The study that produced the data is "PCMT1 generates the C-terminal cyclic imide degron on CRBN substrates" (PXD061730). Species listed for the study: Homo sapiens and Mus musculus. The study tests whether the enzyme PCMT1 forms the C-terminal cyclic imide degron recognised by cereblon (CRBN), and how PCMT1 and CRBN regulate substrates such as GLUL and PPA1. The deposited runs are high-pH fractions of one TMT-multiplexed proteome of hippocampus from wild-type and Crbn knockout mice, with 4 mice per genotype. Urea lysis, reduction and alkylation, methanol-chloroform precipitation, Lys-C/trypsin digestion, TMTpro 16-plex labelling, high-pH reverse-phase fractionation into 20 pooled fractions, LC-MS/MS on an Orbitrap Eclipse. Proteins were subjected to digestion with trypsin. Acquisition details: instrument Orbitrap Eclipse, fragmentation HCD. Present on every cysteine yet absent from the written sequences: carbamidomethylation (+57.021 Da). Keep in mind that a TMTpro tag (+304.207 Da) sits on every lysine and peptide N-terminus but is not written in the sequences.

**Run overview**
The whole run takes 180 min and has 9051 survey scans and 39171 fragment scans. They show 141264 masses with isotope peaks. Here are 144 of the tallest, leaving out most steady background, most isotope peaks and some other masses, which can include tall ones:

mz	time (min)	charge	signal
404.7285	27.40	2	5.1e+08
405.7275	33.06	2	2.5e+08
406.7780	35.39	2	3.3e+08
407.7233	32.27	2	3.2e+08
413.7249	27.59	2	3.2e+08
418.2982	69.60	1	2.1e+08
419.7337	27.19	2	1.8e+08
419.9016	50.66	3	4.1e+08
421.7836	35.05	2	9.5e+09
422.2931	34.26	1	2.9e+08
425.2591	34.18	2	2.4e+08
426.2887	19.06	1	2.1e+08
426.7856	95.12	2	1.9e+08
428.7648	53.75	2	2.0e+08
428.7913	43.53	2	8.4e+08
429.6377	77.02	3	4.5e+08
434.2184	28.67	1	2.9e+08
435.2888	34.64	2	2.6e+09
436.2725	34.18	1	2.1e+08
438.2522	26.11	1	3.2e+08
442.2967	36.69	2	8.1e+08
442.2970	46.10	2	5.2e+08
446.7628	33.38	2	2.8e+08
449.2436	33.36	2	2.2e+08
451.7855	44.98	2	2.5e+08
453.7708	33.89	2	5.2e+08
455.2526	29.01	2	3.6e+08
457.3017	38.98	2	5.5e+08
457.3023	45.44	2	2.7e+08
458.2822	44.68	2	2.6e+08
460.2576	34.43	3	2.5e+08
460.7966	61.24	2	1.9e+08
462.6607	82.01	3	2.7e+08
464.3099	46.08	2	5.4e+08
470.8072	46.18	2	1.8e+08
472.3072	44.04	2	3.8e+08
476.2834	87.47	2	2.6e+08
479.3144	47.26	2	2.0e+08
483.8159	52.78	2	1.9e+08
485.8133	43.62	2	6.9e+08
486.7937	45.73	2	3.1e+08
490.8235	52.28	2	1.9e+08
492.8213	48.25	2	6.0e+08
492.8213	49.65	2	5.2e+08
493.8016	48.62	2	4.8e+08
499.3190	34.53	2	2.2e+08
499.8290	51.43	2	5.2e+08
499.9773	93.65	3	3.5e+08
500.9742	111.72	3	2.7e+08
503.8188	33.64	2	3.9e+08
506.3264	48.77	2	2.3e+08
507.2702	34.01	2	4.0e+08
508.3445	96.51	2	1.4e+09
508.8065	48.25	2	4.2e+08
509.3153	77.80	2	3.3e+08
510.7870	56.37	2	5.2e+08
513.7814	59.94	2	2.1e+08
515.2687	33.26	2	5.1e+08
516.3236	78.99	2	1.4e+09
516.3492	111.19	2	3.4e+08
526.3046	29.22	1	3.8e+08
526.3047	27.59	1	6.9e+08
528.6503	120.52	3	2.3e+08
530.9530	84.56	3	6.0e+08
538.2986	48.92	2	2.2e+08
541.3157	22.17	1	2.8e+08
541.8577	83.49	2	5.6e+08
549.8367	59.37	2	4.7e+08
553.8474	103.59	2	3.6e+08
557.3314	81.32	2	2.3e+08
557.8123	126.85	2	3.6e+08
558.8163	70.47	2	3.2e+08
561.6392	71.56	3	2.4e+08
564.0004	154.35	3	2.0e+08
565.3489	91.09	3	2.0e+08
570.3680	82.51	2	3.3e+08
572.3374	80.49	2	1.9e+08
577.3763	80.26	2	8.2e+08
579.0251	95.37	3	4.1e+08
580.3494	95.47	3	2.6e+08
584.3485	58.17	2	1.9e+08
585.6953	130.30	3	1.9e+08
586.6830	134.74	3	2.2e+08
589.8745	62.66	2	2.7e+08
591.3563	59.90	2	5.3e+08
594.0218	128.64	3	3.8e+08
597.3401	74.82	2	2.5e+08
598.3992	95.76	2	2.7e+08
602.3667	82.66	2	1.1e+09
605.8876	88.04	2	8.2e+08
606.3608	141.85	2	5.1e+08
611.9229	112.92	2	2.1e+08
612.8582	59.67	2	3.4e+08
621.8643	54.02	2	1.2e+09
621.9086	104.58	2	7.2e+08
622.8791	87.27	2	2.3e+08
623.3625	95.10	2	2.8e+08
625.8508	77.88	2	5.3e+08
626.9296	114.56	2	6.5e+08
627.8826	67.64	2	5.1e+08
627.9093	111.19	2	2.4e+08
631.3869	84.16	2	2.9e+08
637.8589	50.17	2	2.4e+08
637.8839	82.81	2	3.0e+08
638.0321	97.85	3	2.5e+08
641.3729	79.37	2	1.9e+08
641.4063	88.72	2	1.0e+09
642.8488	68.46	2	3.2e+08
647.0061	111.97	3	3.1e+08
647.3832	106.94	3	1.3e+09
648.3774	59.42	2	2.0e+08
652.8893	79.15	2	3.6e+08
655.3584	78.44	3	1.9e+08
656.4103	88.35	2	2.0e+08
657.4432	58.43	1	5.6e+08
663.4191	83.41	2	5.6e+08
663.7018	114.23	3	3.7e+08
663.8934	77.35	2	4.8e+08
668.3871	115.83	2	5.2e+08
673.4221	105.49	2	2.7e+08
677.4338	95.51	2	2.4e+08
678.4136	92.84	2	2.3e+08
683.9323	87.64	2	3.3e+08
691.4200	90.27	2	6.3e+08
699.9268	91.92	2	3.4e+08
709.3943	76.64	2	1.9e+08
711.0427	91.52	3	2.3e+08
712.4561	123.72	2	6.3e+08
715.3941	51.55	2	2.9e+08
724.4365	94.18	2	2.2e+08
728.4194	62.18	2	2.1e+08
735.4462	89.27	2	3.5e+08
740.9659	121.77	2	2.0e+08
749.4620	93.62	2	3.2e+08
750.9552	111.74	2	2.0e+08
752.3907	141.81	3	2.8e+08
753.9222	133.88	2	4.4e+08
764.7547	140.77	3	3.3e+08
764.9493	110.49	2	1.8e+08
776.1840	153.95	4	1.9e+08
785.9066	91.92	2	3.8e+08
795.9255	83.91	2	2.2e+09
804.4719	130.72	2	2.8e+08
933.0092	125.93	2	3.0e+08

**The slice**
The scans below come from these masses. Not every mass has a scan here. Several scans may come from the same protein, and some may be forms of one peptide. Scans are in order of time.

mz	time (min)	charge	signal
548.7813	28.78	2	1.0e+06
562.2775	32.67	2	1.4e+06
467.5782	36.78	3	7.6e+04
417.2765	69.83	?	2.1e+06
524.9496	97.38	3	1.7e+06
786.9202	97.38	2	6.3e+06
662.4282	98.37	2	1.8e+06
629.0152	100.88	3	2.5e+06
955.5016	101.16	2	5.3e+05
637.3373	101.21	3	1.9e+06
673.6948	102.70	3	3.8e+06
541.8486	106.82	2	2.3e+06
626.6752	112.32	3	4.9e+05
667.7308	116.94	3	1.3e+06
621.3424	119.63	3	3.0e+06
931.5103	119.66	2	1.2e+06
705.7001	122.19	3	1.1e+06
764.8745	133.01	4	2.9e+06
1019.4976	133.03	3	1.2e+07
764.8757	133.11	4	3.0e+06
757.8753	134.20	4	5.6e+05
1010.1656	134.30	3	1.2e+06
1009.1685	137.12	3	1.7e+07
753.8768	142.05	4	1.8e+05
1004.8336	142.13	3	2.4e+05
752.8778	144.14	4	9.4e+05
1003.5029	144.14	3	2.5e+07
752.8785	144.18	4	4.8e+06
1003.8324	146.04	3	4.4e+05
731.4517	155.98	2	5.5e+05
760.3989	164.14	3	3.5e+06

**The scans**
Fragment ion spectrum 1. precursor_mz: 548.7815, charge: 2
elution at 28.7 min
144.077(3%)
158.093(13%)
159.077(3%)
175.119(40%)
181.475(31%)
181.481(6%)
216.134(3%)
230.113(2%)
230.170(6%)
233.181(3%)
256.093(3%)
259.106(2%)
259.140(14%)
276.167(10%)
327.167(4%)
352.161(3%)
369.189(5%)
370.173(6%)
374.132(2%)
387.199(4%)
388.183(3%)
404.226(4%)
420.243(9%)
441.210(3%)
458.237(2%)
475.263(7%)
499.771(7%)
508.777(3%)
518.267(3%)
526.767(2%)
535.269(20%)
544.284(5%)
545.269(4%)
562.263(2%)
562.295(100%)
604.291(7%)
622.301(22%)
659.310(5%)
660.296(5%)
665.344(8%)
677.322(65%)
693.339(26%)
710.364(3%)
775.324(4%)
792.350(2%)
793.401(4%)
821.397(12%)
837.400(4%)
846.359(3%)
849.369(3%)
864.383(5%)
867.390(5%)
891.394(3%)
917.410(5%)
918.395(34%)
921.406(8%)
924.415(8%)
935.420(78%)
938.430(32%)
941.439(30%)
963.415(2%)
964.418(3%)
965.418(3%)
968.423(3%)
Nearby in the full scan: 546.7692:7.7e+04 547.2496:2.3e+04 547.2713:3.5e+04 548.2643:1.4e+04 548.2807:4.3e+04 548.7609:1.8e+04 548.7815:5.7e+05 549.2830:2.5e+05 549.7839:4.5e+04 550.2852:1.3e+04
Fragment matches:
158.093: y1-NH3
159.077: int(SA)
175.119: y1
230.113: int(QT)
259.140: y2-NH3
276.167: y2
387.199: y3-NH3
388.183: int(SAQT)
404.226: y3
420.243: b1
458.237: y4-NH3
475.263: y4
535.269: b2
544.284: y5-H2O
545.269: y5-NH3
562.295: y5
604.291: b3-H2O
622.301: b3
659.310: y6-H2O
660.296: y6-NH3
665.344: a4
677.322: y6
693.339: b4
793.401: a5
821.397: b5
Putative IDs:
  DDSAQTR: very strong

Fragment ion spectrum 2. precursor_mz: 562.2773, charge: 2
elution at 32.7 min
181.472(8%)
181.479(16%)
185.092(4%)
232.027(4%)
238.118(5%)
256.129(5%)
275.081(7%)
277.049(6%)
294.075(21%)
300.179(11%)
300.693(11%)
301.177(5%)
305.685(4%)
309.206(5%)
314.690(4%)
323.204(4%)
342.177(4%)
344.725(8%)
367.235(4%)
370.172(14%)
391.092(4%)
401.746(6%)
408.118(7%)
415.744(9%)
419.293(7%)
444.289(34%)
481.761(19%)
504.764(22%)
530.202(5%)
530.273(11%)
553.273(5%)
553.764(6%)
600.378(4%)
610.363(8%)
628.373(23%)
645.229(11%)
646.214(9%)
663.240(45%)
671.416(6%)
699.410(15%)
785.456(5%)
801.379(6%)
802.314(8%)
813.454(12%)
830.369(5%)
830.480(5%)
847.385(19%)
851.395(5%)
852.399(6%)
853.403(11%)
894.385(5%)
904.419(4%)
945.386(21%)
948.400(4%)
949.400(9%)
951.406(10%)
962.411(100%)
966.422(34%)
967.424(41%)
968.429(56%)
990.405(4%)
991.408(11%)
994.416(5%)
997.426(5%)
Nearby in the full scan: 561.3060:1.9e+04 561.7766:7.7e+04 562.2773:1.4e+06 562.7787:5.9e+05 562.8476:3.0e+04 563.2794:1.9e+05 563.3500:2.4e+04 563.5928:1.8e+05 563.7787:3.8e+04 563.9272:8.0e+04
Fragment matches:
238.118: int(PSA-H2O)
256.129: int(PSA)
294.075: y2
370.172: int(PSAN)
391.092: y3-NH3
408.118: y3
415.744: b5(2+)
530.202: int(PSANC)
553.273: parent-H2O(2+)
553.764: parent-NH3(2+)
628.373: b3-NH3
645.229: y6-H2O
646.214: y6-NH3
663.240: y6
699.410: b4-NH3
813.454: b5-NH3
830.480: b5
Putative IDs:
  RPSANCD: strong

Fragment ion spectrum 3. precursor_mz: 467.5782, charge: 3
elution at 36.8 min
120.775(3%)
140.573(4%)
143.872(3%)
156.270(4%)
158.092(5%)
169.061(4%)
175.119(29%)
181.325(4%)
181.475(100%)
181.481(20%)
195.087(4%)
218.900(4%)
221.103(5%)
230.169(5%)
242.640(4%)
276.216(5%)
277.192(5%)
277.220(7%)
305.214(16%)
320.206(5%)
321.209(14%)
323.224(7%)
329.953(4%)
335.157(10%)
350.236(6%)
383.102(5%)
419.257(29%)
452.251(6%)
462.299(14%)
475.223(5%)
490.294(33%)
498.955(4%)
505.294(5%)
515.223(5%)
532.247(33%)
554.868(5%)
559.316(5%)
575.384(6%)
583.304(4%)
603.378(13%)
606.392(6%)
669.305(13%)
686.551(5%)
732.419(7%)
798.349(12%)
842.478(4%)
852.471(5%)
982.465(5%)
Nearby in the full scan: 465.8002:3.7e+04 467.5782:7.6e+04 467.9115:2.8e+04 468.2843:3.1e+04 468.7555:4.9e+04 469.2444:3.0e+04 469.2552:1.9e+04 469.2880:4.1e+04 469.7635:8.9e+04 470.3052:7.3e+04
Fragment matches:
158.092: y1-NH3
175.119: y1
195.087: int(HG)
305.214: tag ion
335.157: y6(2+)
419.257: b1
462.299: a2
475.223: y4
490.294: b2
515.223: y5-NH3
532.247: y5
575.384: a3
603.378: b3
669.305: y6
732.419: b4
798.349: y7
982.465: y9
Putative IDs:
  NALEHGGQDR: very strong

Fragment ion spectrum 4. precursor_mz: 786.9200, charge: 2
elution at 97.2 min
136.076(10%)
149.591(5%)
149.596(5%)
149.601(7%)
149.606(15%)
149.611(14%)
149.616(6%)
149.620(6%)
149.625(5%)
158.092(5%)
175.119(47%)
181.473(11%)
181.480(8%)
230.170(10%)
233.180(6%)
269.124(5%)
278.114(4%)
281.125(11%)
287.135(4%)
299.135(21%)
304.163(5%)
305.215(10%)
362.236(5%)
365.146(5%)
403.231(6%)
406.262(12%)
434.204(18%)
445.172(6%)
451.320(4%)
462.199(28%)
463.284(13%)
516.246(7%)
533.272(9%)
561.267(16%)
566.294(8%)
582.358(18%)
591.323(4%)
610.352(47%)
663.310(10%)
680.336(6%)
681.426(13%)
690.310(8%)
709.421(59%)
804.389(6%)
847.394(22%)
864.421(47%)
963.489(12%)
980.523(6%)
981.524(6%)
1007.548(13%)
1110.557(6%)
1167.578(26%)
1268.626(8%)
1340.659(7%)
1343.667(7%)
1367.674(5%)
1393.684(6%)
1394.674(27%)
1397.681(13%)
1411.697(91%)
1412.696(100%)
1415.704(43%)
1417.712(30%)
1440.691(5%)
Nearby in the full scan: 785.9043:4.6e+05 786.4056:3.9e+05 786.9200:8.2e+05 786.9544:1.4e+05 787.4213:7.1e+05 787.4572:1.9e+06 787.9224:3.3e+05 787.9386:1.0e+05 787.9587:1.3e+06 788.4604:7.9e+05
Fragment matches:
136.076: imm. Y
158.092: y1-NH3
175.119: y1
281.125: int(PSN-H2O)
287.135: y2-NH3
299.135: int(PSN)
304.163: y2
305.215: tag ion
365.146: int(SNY)
403.231: y3
406.262: b1
462.199: int(PSNY)
463.284: b2
561.267: int(PSNYV)
566.294: y4
582.358: a3
610.352: b3
663.310: y5-NH3
680.336: y5
681.426: a4
690.310: int(PSNYVE)
709.421: b4
847.394: y7-NH3
864.421: y7
963.489: y8
1007.548: b7
1110.557: y9
1167.578: y10
Putative IDs:
  TGFVPSNYVER: very strong

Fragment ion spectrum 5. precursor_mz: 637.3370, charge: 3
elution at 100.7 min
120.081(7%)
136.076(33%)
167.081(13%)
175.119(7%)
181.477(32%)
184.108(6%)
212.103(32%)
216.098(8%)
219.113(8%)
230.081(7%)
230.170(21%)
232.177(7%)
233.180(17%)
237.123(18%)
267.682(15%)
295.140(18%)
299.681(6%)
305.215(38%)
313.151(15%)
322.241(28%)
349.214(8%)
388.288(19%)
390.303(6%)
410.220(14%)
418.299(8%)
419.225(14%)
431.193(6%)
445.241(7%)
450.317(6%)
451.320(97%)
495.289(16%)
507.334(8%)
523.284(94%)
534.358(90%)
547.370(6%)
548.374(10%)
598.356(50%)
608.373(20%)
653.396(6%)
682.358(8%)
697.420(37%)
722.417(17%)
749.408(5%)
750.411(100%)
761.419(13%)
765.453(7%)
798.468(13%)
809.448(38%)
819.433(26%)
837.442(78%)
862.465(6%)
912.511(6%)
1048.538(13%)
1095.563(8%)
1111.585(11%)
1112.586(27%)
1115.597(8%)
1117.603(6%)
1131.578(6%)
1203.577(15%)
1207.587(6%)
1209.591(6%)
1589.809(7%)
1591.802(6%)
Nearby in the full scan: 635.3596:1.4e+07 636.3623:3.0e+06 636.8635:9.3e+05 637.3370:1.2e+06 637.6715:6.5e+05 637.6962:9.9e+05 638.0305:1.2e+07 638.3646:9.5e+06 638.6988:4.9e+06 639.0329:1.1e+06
Fragment matches:
136.076: imm. Y
184.108: int(PN-CO)
212.103: int(PN)
216.098: int(NT)
267.682: y2-CH4SO(2+)
295.140: int(PNT-H2O)
299.681: y2(2+)
305.215: tag ion
313.151: int(PNT)
451.320: y1
495.289: a1
523.284: b1
534.358: y2-CH4SO
598.356: y2
608.373: a2
697.420: y3-CH4SO
722.417: a3
750.411: b3
761.419: y3
798.468: y4-CH4SO
809.448: a4
819.433: b4-H2O
837.442: b4
862.465: y4
912.511: y5-CH4SO
1048.538: b6
1131.578: b7-H2O
Putative IDs:
  W(+31.99)LNSPNTYM(+15.99)K: strong

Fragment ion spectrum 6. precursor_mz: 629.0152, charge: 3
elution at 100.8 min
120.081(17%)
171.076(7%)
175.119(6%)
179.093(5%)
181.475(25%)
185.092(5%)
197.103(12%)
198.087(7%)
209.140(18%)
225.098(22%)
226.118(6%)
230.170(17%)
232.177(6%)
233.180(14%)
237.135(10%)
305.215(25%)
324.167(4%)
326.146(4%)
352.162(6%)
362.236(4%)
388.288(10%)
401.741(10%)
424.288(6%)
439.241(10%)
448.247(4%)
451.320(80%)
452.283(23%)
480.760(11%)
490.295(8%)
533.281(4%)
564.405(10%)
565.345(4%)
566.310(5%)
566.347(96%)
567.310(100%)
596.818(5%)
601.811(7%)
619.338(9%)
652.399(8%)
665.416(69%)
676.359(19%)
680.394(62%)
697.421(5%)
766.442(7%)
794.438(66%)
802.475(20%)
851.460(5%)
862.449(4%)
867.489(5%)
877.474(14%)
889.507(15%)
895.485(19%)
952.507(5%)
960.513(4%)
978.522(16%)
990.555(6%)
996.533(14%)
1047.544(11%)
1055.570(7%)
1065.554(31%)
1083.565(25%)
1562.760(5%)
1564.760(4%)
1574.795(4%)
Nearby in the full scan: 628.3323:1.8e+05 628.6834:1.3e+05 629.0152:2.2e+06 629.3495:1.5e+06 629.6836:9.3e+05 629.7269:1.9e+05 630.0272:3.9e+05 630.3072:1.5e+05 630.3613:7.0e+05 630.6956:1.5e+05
Fragment matches:
120.081: imm. F
197.103: int(SH-CO)
209.140: int(HV-CO)
225.098: int(SH)
237.135: int(HV)
305.215: tag ion
324.167: int(SHV)
326.146: int(TSH)
352.162: int(HVD)
401.741: y4(2+)
424.288: a1
451.320: y1
452.283: b1
566.347: y2
567.310: b2
601.811: b8-H2O(2+)
652.399: a3
665.416: y3
680.394: b3
766.442: a4
794.438: b4
802.475: y4
867.489: a5
877.474: b5-H2O
889.507: y5
895.485: b5
978.522: b6-H2O
990.555: y6
996.533: b6
1055.570: a7
1065.554: b7-H2O
1083.565: b7
Putative IDs:
  FDLNTTSHVDK: very strong

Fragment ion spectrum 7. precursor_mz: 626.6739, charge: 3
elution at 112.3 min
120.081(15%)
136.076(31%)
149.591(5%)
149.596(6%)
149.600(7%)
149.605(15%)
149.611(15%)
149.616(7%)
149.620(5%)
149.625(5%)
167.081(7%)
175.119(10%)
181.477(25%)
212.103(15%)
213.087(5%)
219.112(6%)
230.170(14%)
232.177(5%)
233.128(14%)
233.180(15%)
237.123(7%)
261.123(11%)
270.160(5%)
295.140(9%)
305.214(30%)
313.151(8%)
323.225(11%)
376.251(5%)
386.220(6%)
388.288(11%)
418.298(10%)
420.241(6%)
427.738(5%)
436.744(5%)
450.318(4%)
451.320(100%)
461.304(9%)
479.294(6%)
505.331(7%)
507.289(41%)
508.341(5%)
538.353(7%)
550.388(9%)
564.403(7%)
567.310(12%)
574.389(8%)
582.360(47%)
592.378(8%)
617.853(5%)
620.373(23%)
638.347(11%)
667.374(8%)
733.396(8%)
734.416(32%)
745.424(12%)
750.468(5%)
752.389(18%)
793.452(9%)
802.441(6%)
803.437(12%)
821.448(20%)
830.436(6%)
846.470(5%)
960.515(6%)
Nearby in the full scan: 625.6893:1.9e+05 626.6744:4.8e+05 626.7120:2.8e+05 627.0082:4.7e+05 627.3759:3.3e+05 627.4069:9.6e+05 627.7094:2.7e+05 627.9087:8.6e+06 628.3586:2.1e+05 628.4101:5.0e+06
Fragment matches:
136.076: imm. Y
212.103: int(PN)
295.140: int(PNT-H2O)
305.214: tag ion
313.151: int(PNT)
451.320: y1
479.294: a1
507.289: b1
582.360: y2
592.378: a2
620.373: b2
734.416: b3
745.424: y3
793.452: a4
803.437: b4-H2O
821.448: b4
846.470: y4
960.515: y5
Putative IDs:
  W(+15.99)LNSPNTYMK: strong

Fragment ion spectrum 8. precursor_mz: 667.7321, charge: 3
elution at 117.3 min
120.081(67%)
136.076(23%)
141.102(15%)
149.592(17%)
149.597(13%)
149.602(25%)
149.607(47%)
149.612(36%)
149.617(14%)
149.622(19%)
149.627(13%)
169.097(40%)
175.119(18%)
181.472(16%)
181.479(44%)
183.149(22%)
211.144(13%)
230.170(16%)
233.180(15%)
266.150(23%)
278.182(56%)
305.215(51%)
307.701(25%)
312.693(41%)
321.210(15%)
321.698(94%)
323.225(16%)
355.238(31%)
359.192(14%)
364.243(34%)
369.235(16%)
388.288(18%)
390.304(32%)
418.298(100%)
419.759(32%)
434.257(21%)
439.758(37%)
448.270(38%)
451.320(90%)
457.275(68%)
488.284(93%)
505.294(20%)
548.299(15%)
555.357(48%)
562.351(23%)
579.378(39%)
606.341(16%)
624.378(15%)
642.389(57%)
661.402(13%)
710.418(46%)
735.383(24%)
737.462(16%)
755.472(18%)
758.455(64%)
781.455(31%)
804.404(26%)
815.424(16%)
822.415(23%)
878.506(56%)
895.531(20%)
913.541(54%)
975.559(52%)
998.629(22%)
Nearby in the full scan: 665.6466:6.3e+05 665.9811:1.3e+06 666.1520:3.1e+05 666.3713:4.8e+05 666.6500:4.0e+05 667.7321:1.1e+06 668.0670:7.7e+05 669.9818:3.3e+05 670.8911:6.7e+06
Fragment matches:
141.102: int(PA-CO)
169.097: int(PA)
183.149: int(LP-CO)
211.144: int(LP)
266.150: int(PPA)
278.182: b2(2+)
305.215: tag ion
312.693: b3-H2O(2+)
321.698: b3(2+)
359.192: int(SITG)
369.235: b4-H2O(2+)
390.304: a1
418.298: b1
419.759: b5-H2O(2+)
439.758: y5(2+)
448.270: b6-H2O(2+)
451.320: y1
457.275: b6(2+)
488.284: y6(2+)
555.357: b2
579.378: y2
624.378: b3-H2O
642.389: b3
710.418: y3
737.462: b4-H2O
755.472: b4
781.455: y4
878.506: y5
895.531: b6-H2O
913.541: b6
975.559: y6
Putative IDs:
  IHSITGLPPAMQK: very strong

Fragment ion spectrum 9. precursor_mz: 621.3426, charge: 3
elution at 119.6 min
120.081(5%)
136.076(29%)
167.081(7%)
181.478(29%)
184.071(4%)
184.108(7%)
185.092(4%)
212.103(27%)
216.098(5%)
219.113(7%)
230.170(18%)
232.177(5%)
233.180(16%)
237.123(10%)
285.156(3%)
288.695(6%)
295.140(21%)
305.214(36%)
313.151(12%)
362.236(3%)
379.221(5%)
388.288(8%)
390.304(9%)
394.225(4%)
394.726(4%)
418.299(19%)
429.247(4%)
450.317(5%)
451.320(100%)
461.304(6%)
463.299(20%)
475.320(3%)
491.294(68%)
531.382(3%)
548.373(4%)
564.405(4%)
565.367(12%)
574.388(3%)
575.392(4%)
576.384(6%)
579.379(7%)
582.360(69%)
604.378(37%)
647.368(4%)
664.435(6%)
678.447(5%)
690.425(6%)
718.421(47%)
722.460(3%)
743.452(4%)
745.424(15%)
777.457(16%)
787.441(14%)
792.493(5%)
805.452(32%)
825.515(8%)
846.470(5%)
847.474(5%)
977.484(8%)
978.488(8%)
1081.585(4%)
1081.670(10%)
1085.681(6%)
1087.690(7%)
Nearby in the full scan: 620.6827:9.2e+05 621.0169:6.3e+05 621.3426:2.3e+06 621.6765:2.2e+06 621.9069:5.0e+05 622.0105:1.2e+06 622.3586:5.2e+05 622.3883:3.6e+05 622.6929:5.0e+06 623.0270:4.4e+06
Compared with scan 7, the neutral mass is about 15.99 Da lighter. Recurring here: scan 7's y1, y2, y3 and y4. Shifted by that mass: that scan's b1 to 491.294, b2 to 604.378, b3 to 718.421, b4 to 805.452.
Fragment matches:
136.076: imm. Y
167.081: int(SP-H2O)
184.108: int(PN-CO)
185.092: int(SP)
212.103: int(PN)
216.098: int(NT)
295.140: int(PNT-H2O)
305.214: tag ion
313.151: int(PNT)
451.320: y1
463.299: a1
491.294: b1
576.384: a2
582.360: y2
604.378: b2
690.425: a3
718.421: b3
745.424: y3
777.457: a4
787.441: b4-H2O
805.452: b4
846.470: y4
847.474: y4 M+1
Putative IDs:
  WLNSPNTYMK: very strong

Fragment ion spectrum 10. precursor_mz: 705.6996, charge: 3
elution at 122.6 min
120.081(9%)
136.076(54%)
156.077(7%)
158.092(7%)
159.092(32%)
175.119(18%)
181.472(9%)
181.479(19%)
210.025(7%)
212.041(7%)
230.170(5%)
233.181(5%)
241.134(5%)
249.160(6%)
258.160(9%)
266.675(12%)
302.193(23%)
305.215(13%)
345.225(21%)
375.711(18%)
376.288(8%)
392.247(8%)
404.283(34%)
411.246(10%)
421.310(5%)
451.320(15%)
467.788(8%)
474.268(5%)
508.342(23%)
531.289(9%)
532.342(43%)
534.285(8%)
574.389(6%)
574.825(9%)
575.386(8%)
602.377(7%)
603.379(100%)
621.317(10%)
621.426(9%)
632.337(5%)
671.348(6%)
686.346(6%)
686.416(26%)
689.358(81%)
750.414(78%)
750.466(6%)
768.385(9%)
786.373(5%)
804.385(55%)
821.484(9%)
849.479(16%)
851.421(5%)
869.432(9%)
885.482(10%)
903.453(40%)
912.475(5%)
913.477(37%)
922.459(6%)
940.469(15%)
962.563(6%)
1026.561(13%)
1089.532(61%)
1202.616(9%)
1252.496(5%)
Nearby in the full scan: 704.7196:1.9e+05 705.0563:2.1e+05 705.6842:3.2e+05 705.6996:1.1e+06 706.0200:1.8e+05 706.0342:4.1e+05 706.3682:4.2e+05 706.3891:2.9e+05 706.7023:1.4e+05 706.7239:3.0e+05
Fragment matches:
136.076: imm. Y
158.092: y1-NH3
159.092: imm. W
175.119: y1
305.215: tag ion
345.225: y3
376.288: a1
404.283: b1
474.268: y4
531.289: y5
532.342: b2
575.386: a3
603.379: b3
632.337: y6
671.348: y7-H2O
686.416: b4-CH4SO
689.358: y7
750.414: b4
786.373: y8-H2O
804.385: y8
849.479: b5-CH4SO
885.482: a5
903.453: y9
913.477: b5
962.563: b6-CH4SO
1026.561: b6
1089.532: y10
1202.616: y11
Putative IDs:
  VQAM(+15.99)YIWVDGTGEGLR: very strong

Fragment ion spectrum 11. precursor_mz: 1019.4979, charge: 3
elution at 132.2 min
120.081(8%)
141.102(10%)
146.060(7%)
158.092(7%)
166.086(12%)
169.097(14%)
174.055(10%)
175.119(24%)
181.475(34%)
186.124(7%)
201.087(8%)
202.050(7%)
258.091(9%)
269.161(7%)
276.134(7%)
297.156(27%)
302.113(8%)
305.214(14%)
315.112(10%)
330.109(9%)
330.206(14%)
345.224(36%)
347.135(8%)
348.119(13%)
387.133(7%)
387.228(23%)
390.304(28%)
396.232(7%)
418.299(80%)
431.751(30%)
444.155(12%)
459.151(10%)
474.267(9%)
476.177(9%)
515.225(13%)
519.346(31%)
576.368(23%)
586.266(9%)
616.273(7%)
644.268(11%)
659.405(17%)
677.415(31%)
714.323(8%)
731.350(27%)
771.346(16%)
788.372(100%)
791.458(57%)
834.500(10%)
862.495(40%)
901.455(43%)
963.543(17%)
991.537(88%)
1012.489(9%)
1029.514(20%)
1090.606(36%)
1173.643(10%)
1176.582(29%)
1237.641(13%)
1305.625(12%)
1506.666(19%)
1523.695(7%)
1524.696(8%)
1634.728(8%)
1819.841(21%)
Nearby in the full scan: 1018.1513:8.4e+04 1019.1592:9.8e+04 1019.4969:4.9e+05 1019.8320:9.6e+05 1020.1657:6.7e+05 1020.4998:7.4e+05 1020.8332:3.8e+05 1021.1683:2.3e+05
Fragment matches:
120.081: imm. F
141.102: int(PA-CO)
158.092: y1-NH3
169.097: int(PA)
175.119: y1
201.087: int(AE)
258.091: int(PC)
276.134: int(FQ)
297.156: int(PAQ)
305.214: tag ion
315.112: int(GPC)
330.109: int(W(+31.99)E-H2O)
345.224: y3
347.135: int(QW(+31.99))
348.119: int(W(+31.99)E)
387.133: int(PCE)
390.304: a1
418.299: b1
444.155: int(GPCE)
474.267: y4
476.177: int(QW(+31.99)E)
515.225: int(PAQW(+31.99))
519.346: b2
576.368: b3
644.268: int(PAQW(+31.99)E)
659.405: b4-H2O
677.415: b4
714.323: y6-NH3
731.350: y6
771.346: y7-NH3
788.372: y7
791.458: b5
834.500: a6
862.495: b6
901.455: y8
963.543: a7
991.537: b7
1012.489: y9-NH3
1029.514: y9
1090.606: b8
1173.643: b9-CH4SO
1176.582: y10
1237.641: b9
1305.625: y11
1506.666: y12-NH3
1523.695: y12
1524.696: y12 M+1
1634.728: y13-NH3
1819.841: y15
Putative IDs:
  ITGTNAEVM(+15.99)PAQW(+31.99)EFQIGPCEGIR: strong

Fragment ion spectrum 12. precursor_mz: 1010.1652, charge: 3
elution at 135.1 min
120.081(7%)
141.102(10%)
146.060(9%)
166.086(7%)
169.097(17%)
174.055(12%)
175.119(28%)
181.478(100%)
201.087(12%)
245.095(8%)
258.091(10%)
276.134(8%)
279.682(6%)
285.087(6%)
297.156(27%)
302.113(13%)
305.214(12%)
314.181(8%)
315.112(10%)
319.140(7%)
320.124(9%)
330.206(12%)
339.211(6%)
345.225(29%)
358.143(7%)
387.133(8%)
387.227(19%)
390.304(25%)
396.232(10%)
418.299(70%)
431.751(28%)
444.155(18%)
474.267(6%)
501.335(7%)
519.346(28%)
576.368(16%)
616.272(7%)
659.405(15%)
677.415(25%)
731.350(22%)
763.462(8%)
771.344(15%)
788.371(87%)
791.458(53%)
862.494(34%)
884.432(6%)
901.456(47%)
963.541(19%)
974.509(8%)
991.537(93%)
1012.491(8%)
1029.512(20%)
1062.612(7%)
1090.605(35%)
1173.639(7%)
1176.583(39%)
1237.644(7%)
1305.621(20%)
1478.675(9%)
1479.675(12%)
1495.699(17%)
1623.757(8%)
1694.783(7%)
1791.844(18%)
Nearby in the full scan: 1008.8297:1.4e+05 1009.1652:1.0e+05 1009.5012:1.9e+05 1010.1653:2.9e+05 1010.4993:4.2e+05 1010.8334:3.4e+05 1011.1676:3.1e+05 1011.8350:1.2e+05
Relative to scan 11, the neutral mass is about 28.00 Da lighter. Shared peaks include scan 11's y3, y4, y6, y7, y8, y9, y10 and y11. Shifted by that mass: scan 11's y12 to 1495.699, y15 to 1791.844.
Fragment matches:
120.081: imm. F
141.102: int(PA-CO)
169.097: int(PA)
175.119: y1
201.087: int(AE)
245.095: int(M(+15.99)P)
258.091: int(PC)
276.134: int(FQ)
297.156: int(PAQ)
302.113: int(W(+3.99)E-H2O)
305.214: tag ion
315.112: int(GPC)
319.140: int(QW(+3.99))
320.124: int(W(+3.99)E)
345.225: y3
387.133: int(PCE)
390.304: a1
418.299: b1
444.155: int(GPCE)
474.267: y4
501.335: b2-H2O
519.346: b2
576.368: b3
616.272: int(PAQW(+3.99)E)
659.405: b4-H2O
677.415: b4
731.350: y6
763.462: a5
771.344: y7-NH3
788.371: y7
791.458: b5
862.494: b6
884.432: y8-NH3
901.456: y8
963.541: a7
974.509: b7-NH3
991.537: b7
1012.491: y9-NH3
1029.512: y9
1062.612: a8
1090.605: b8
1173.639: b9-CH4SO
1176.583: y10
1237.644: b9
1305.621: y11
1478.675: y12-NH3
1479.675: y12-NH3 M+1
1495.699: y12
1623.757: y13
1694.783: y14
1791.844: y15
Putative IDs:
  ITGTNAEVM(+15.99)PAQW(+3.99)EFQIGPCEGIR: strong

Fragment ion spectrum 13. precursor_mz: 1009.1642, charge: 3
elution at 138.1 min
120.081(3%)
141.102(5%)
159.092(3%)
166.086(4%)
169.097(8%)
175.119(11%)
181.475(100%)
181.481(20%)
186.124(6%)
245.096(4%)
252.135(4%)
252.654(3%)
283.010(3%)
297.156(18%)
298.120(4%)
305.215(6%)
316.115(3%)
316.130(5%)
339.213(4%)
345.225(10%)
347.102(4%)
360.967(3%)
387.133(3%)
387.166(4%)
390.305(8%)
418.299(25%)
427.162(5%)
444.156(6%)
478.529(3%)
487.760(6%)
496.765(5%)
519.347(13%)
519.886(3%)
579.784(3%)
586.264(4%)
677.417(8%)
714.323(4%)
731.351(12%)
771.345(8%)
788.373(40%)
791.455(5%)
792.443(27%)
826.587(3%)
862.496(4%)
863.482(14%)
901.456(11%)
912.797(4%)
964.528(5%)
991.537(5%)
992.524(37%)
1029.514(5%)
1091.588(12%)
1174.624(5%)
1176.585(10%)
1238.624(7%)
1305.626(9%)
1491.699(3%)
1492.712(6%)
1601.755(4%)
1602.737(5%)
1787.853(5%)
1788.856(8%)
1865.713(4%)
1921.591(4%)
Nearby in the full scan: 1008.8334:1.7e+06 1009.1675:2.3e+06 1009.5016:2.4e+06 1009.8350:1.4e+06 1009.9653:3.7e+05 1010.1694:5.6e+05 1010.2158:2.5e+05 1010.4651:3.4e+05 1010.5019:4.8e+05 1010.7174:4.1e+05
Relative to scan 12, this peptide measures about 3.00 Da lighter. Shared peaks include scan 12's y1, y3, y6, y7, y8, y9, y10 and y11.
Fragment matches:
120.081: imm. F
141.102: int(PA-CO)
159.092: imm. W
169.097: int(PA)
175.119: y1
245.096: int(M(+15.99)P)
297.156: int(PAQ)
298.120: int(WE-H2O)
305.215: tag ion
316.115: int(N(+0.98)AE)
316.130: int(WE)
345.225: y3
347.102: int(CEG)
387.133: int(PCE)
390.305: a1
418.299: b1
444.156: int(GPCE)
519.347: b2
677.417: b4
714.323: y6-NH3
731.351: y6
771.345: y7-NH3
788.373: y7
792.443: b5
863.482: b6
901.456: y8
964.528: a7
992.524: b7
1029.514: y9
1091.588: b8
1174.624: b9-CH4SO
1176.585: y10
1238.624: b9
1305.626: y11
1491.699: y12
1492.712: y12 M+1
1601.755: y13-H2O
1602.737: y13-NH3
1787.853: y15
1788.856: y15 M+1
Putative IDs:
  ITGTN(+0.98)AEVM(+15.99)PAQWEFQIGPCEGIR: very strong

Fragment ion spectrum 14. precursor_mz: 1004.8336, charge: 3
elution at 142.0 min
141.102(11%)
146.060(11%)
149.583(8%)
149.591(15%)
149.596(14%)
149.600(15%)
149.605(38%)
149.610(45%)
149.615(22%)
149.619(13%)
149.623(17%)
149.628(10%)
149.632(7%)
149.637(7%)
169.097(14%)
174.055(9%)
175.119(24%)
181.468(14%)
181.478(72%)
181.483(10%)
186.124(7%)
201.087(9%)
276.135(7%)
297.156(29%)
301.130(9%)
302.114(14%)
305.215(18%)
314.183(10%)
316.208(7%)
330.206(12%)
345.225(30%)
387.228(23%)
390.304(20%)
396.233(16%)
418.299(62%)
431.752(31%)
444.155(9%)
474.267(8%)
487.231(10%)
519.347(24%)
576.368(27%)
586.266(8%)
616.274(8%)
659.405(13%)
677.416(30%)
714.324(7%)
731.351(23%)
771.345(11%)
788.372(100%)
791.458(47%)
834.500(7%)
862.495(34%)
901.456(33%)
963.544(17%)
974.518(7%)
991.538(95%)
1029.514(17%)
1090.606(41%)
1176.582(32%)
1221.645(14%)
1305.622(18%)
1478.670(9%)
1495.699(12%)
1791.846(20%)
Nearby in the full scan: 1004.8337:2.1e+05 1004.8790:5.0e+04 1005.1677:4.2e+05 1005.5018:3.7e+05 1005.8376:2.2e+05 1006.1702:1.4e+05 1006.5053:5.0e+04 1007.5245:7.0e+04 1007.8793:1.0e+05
Compared with scan 12, the neutral mass is about 15.99 Da lighter. Shared peaks include scan 12's y6, y7, y8, y9, y10, y11, y12 and y15. Shifted by that mass: scan 12's b9 to 1221.645.
Fragment matches:
141.102: int(PA-CO)
169.097: int(PA)
175.119: y1
201.087: int(AE)
276.135: int(FQ)
297.156: int(PAQ)
305.215: tag ion
345.225: y3
390.304: a1
418.299: b1
444.155: int(GPCE)
474.267: y4
487.231: int(PAQW(+3.99))
519.347: b2
576.368: b3
616.274: int(PAQW(+3.99)E)
659.405: b4-H2O
677.416: b4
714.324: y6-NH3
731.351: y6
771.345: y7-NH3
788.372: y7
791.458: b5
834.500: a6
862.495: b6
901.456: y8
963.544: a7
974.518: b7-NH3
991.538: b7
1029.514: y9
1090.606: b8
1176.582: y10
1221.645: b9
1305.622: y11
1478.670: y12-NH3
1495.699: y12
1791.846: y15
Putative IDs:
  ITGTNAEVMPAQW(+3.99)EFQIGPCEGIR: strong

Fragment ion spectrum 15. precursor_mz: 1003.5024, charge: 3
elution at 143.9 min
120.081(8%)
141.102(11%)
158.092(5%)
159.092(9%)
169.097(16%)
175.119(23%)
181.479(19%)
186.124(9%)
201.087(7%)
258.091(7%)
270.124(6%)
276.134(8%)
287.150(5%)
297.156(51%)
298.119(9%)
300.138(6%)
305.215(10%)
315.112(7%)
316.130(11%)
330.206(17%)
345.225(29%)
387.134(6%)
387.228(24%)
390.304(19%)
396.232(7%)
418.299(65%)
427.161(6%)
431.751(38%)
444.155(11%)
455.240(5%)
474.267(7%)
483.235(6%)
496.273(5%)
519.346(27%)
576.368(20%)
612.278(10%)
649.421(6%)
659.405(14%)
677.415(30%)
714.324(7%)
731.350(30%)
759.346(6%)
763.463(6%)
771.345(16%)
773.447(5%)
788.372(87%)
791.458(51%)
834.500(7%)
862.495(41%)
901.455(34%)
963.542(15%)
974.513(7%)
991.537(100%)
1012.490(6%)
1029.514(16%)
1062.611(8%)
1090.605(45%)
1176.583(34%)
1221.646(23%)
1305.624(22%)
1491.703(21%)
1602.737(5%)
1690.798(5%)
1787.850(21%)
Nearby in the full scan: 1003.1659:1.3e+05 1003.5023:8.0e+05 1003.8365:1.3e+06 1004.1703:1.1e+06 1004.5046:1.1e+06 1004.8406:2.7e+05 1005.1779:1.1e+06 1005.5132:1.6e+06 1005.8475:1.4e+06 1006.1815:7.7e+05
Relative to scan 14, the neutral mass is about 3.99 Da lighter. The peaks in common include scan 14's y3, y4, y6, y7, y8, y9, y10 and y11. Moved by the same mass: that scan's y12 to 1491.703, y15 to 1787.850.
Fragment matches:
120.081: imm. F
141.102: int(PA-CO)
158.092: y1-NH3
159.092: imm. W
169.097: int(PA)
175.119: y1
201.087: int(AE)
258.091: int(PC)
276.134: int(FQ)
297.156: int(PAQ)
298.119: int(WE-H2O)
300.138: int(MPA)
305.215: tag ion
315.112: int(GPC)
316.130: int(WE)
345.225: y3
387.134: int(PCE)
390.304: a1
418.299: b1
444.155: int(GPCE)
474.267: y4
483.235: int(PAQW)
519.346: b2
576.368: b3
612.278: int(PAQWE)
649.421: a4
659.405: b4-H2O
677.415: b4
714.324: y6-NH3
731.350: y6
759.346: int(PAQWEF)
763.463: a5
771.345: y7-NH3
773.447: b5-H2O
788.372: y7
791.458: b5
834.500: a6
862.495: b6
901.455: y8
963.542: a7
974.513: b7-NH3
991.537: b7
1012.490: y9-NH3
1029.514: y9
1062.611: a8
1090.605: b8
1176.583: y10
1221.646: b9
1305.624: y11
1491.703: y12
1602.737: y13-NH3
1690.798: y14
1787.850: y15
Putative IDs:
  ITGTNAEVMPAQWEFQIGPCEGIR: very strong

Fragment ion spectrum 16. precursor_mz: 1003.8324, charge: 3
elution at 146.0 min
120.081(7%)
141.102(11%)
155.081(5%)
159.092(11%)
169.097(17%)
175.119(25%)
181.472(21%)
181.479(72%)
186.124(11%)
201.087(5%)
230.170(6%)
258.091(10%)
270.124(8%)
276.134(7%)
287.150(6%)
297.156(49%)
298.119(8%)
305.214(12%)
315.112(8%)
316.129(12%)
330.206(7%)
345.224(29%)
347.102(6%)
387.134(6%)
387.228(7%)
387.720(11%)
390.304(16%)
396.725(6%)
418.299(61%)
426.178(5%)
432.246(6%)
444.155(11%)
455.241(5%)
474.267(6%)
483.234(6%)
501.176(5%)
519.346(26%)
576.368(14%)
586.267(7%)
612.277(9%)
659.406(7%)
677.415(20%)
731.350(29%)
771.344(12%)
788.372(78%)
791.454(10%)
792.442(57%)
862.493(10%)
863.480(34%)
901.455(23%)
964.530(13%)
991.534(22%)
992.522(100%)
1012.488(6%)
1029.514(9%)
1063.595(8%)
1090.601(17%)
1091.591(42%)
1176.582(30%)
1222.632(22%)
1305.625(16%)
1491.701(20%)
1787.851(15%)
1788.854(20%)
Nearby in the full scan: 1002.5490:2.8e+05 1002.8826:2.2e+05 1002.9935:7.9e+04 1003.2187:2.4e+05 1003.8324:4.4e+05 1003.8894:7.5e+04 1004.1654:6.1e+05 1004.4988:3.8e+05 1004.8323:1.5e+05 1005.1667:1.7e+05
Relative to scan 15, the neutral mass is about 0.99 Da heavier. Shared peaks include scan 15's y6, y7, y8, y9, y10, y11, y12 and y15. Shifted by that mass: that scan's b5 to 792.442, b6 to 863.480, b7 to 992.522, b8 to 1091.591, b9 to 1222.632.
Fragment matches:
120.081: imm. F
141.102: int(PA-CO)
155.081: int(GP)
159.092: imm. W
169.097: int(PA)
175.119: y1
201.087: int(AE)
258.091: int(PC)
276.134: int(FQ)
297.156: int(PAQ)
298.119: int(WE-H2O)
305.214: tag ion
315.112: int(GPC)
316.129: int(WE)
345.224: y3
347.102: int(CEG)
387.134: int(PCE)
390.304: a1
418.299: b1
444.155: int(GPCE)
474.267: y4
483.234: int(PAQW)
519.346: b2
576.368: b3
612.277: int(PAQWE)
659.406: b4-H2O
677.415: b4
731.350: y6
771.344: y7-NH3
788.372: y7
792.442: b5
863.480: b6
901.455: y8
964.530: a7
992.522: b7
1012.488: y9-NH3
1029.514: y9
1063.595: a8
1091.591: b8
1176.582: y10
1222.632: b9
1305.625: y11
1491.701: y12
1787.851: y15
1788.854: y15 M+1
Putative IDs:
  ITGTN(+0.98)AEVMPAQWEFQIGPCEGIR: very strong

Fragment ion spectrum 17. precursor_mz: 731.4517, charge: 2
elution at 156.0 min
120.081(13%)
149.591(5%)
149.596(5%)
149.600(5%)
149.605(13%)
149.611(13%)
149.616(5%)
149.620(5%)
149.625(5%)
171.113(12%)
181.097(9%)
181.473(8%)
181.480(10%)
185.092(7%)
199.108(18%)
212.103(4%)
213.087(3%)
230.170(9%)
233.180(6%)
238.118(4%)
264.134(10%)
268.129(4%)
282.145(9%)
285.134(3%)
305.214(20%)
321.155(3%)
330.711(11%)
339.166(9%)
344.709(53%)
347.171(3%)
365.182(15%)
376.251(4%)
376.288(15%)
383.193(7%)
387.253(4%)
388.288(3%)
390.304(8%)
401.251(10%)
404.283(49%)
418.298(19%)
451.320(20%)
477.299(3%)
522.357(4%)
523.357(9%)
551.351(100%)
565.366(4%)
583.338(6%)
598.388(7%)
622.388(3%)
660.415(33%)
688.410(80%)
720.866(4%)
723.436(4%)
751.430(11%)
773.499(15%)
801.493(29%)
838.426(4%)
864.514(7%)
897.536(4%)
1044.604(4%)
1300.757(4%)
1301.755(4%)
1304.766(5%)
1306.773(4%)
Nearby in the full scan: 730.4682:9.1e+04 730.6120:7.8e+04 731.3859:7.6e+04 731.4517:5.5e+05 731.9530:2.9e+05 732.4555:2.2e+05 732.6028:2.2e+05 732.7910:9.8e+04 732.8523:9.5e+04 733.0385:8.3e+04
Fragment matches:
120.081: imm. F
305.214: tag ion
390.304: a1
418.298: b1
451.320: y1
565.366: b2
598.388: y2
622.388: b3
723.436: a4
751.430: b4
864.514: b5
897.536: y5
1044.604: y6
Putative IDs:
  LFGELFK: strong

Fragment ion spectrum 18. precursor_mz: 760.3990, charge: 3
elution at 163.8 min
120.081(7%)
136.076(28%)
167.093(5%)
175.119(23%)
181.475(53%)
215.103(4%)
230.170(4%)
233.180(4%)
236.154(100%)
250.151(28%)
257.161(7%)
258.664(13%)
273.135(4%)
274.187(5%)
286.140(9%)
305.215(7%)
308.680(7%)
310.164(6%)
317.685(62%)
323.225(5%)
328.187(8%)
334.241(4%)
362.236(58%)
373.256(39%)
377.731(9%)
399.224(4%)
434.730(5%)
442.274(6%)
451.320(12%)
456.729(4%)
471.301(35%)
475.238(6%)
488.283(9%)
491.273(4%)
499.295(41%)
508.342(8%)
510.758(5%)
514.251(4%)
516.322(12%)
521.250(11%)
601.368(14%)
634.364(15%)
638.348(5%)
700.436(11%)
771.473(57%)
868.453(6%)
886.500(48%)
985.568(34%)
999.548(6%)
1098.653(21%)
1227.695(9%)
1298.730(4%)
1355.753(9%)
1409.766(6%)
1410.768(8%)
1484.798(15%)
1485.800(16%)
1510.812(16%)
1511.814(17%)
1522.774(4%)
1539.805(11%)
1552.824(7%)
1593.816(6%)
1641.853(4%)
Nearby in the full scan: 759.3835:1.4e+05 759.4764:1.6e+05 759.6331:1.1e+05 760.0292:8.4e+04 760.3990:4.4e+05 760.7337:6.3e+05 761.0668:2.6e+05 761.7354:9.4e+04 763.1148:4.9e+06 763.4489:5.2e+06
Fragment matches: none
Putative IDs: not identified

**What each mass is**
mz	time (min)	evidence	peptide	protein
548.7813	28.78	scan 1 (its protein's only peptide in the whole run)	DDSAQTR	Rnf2 (rests on one peptide)
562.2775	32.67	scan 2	RPSANCD	Glul
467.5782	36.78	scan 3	NALEHGGQDR	Ppp6r2
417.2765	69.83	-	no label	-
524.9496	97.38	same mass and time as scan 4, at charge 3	TGFVPSNYVER	Nck1
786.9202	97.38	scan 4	TGFVPSNYVER	Nck1
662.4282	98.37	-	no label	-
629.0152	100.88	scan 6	FDLNTTSHVDK	Ppp6r2
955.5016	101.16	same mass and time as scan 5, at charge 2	W(+31.99)LNSPNTYM(+15.99)K	Add3
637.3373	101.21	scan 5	W(+31.99)LNSPNTYM(+15.99)K	Add3
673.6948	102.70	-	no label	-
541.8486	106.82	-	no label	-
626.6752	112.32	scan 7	W(+15.99)LNSPNTYMK	Add3
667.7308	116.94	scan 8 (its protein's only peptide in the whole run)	IHSITGLPPAMQK	Ubfd1 (rests on one peptide)
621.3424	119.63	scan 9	WLNSPNTYMK	Add3
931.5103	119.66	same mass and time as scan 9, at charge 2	WLNSPNTYMK	Add3
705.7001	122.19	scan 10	VQAM(+15.99)YIWVDGTGEGLR	Glul
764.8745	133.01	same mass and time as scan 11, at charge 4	ITGTNAEVM(+15.99)PAQW(+31.99)EFQIGPCEGIR	Glul
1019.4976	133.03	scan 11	ITGTNAEVM(+15.99)PAQW(+31.99)EFQIGPCEGIR	Glul
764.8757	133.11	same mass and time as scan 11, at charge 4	ITGTNAEVM(+15.99)PAQW(+31.99)EFQIGPCEGIR	Glul
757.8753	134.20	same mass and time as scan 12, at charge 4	ITGTNAEVM(+15.99)PAQW(+3.99)EFQIGPCEGIR	Glul
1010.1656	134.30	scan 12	ITGTNAEVM(+15.99)PAQW(+3.99)EFQIGPCEGIR	Glul
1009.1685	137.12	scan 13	ITGTN(+0.98)AEVM(+15.99)PAQWEFQIGPCEGIR	Glul
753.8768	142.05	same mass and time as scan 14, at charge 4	ITGTNAEVMPAQW(+3.99)EFQIGPCEGIR	Glul
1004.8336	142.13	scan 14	ITGTNAEVMPAQW(+3.99)EFQIGPCEGIR	Glul
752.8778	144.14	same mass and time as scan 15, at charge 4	ITGTNAEVMPAQWEFQIGPCEGIR	Glul
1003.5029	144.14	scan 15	ITGTNAEVMPAQWEFQIGPCEGIR	Glul
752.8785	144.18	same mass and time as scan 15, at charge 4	ITGTNAEVMPAQWEFQIGPCEGIR	Glul
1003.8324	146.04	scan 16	ITGTN(+0.98)AEVMPAQWEFQIGPCEGIR	Glul
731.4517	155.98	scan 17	LFGELFK	R3HDM1
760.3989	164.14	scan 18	no label	-

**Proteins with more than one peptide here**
- Scans 2, 10, 11, 12, 13, 14, 15 and 16: 3 peptides of Glutamine synthetase (Glul, P15105). These scans cover residues 26-41, 190-213 and 341-347 of its 373 residues.
- Scans 3 and 6: 2 peptides of Serine/threonine-protein phosphatase 6 regulatory subunit 2 (Ppp6r2, Q8R3Q2). These scans cover residues 5-15 and 643-652 of its 923 residues.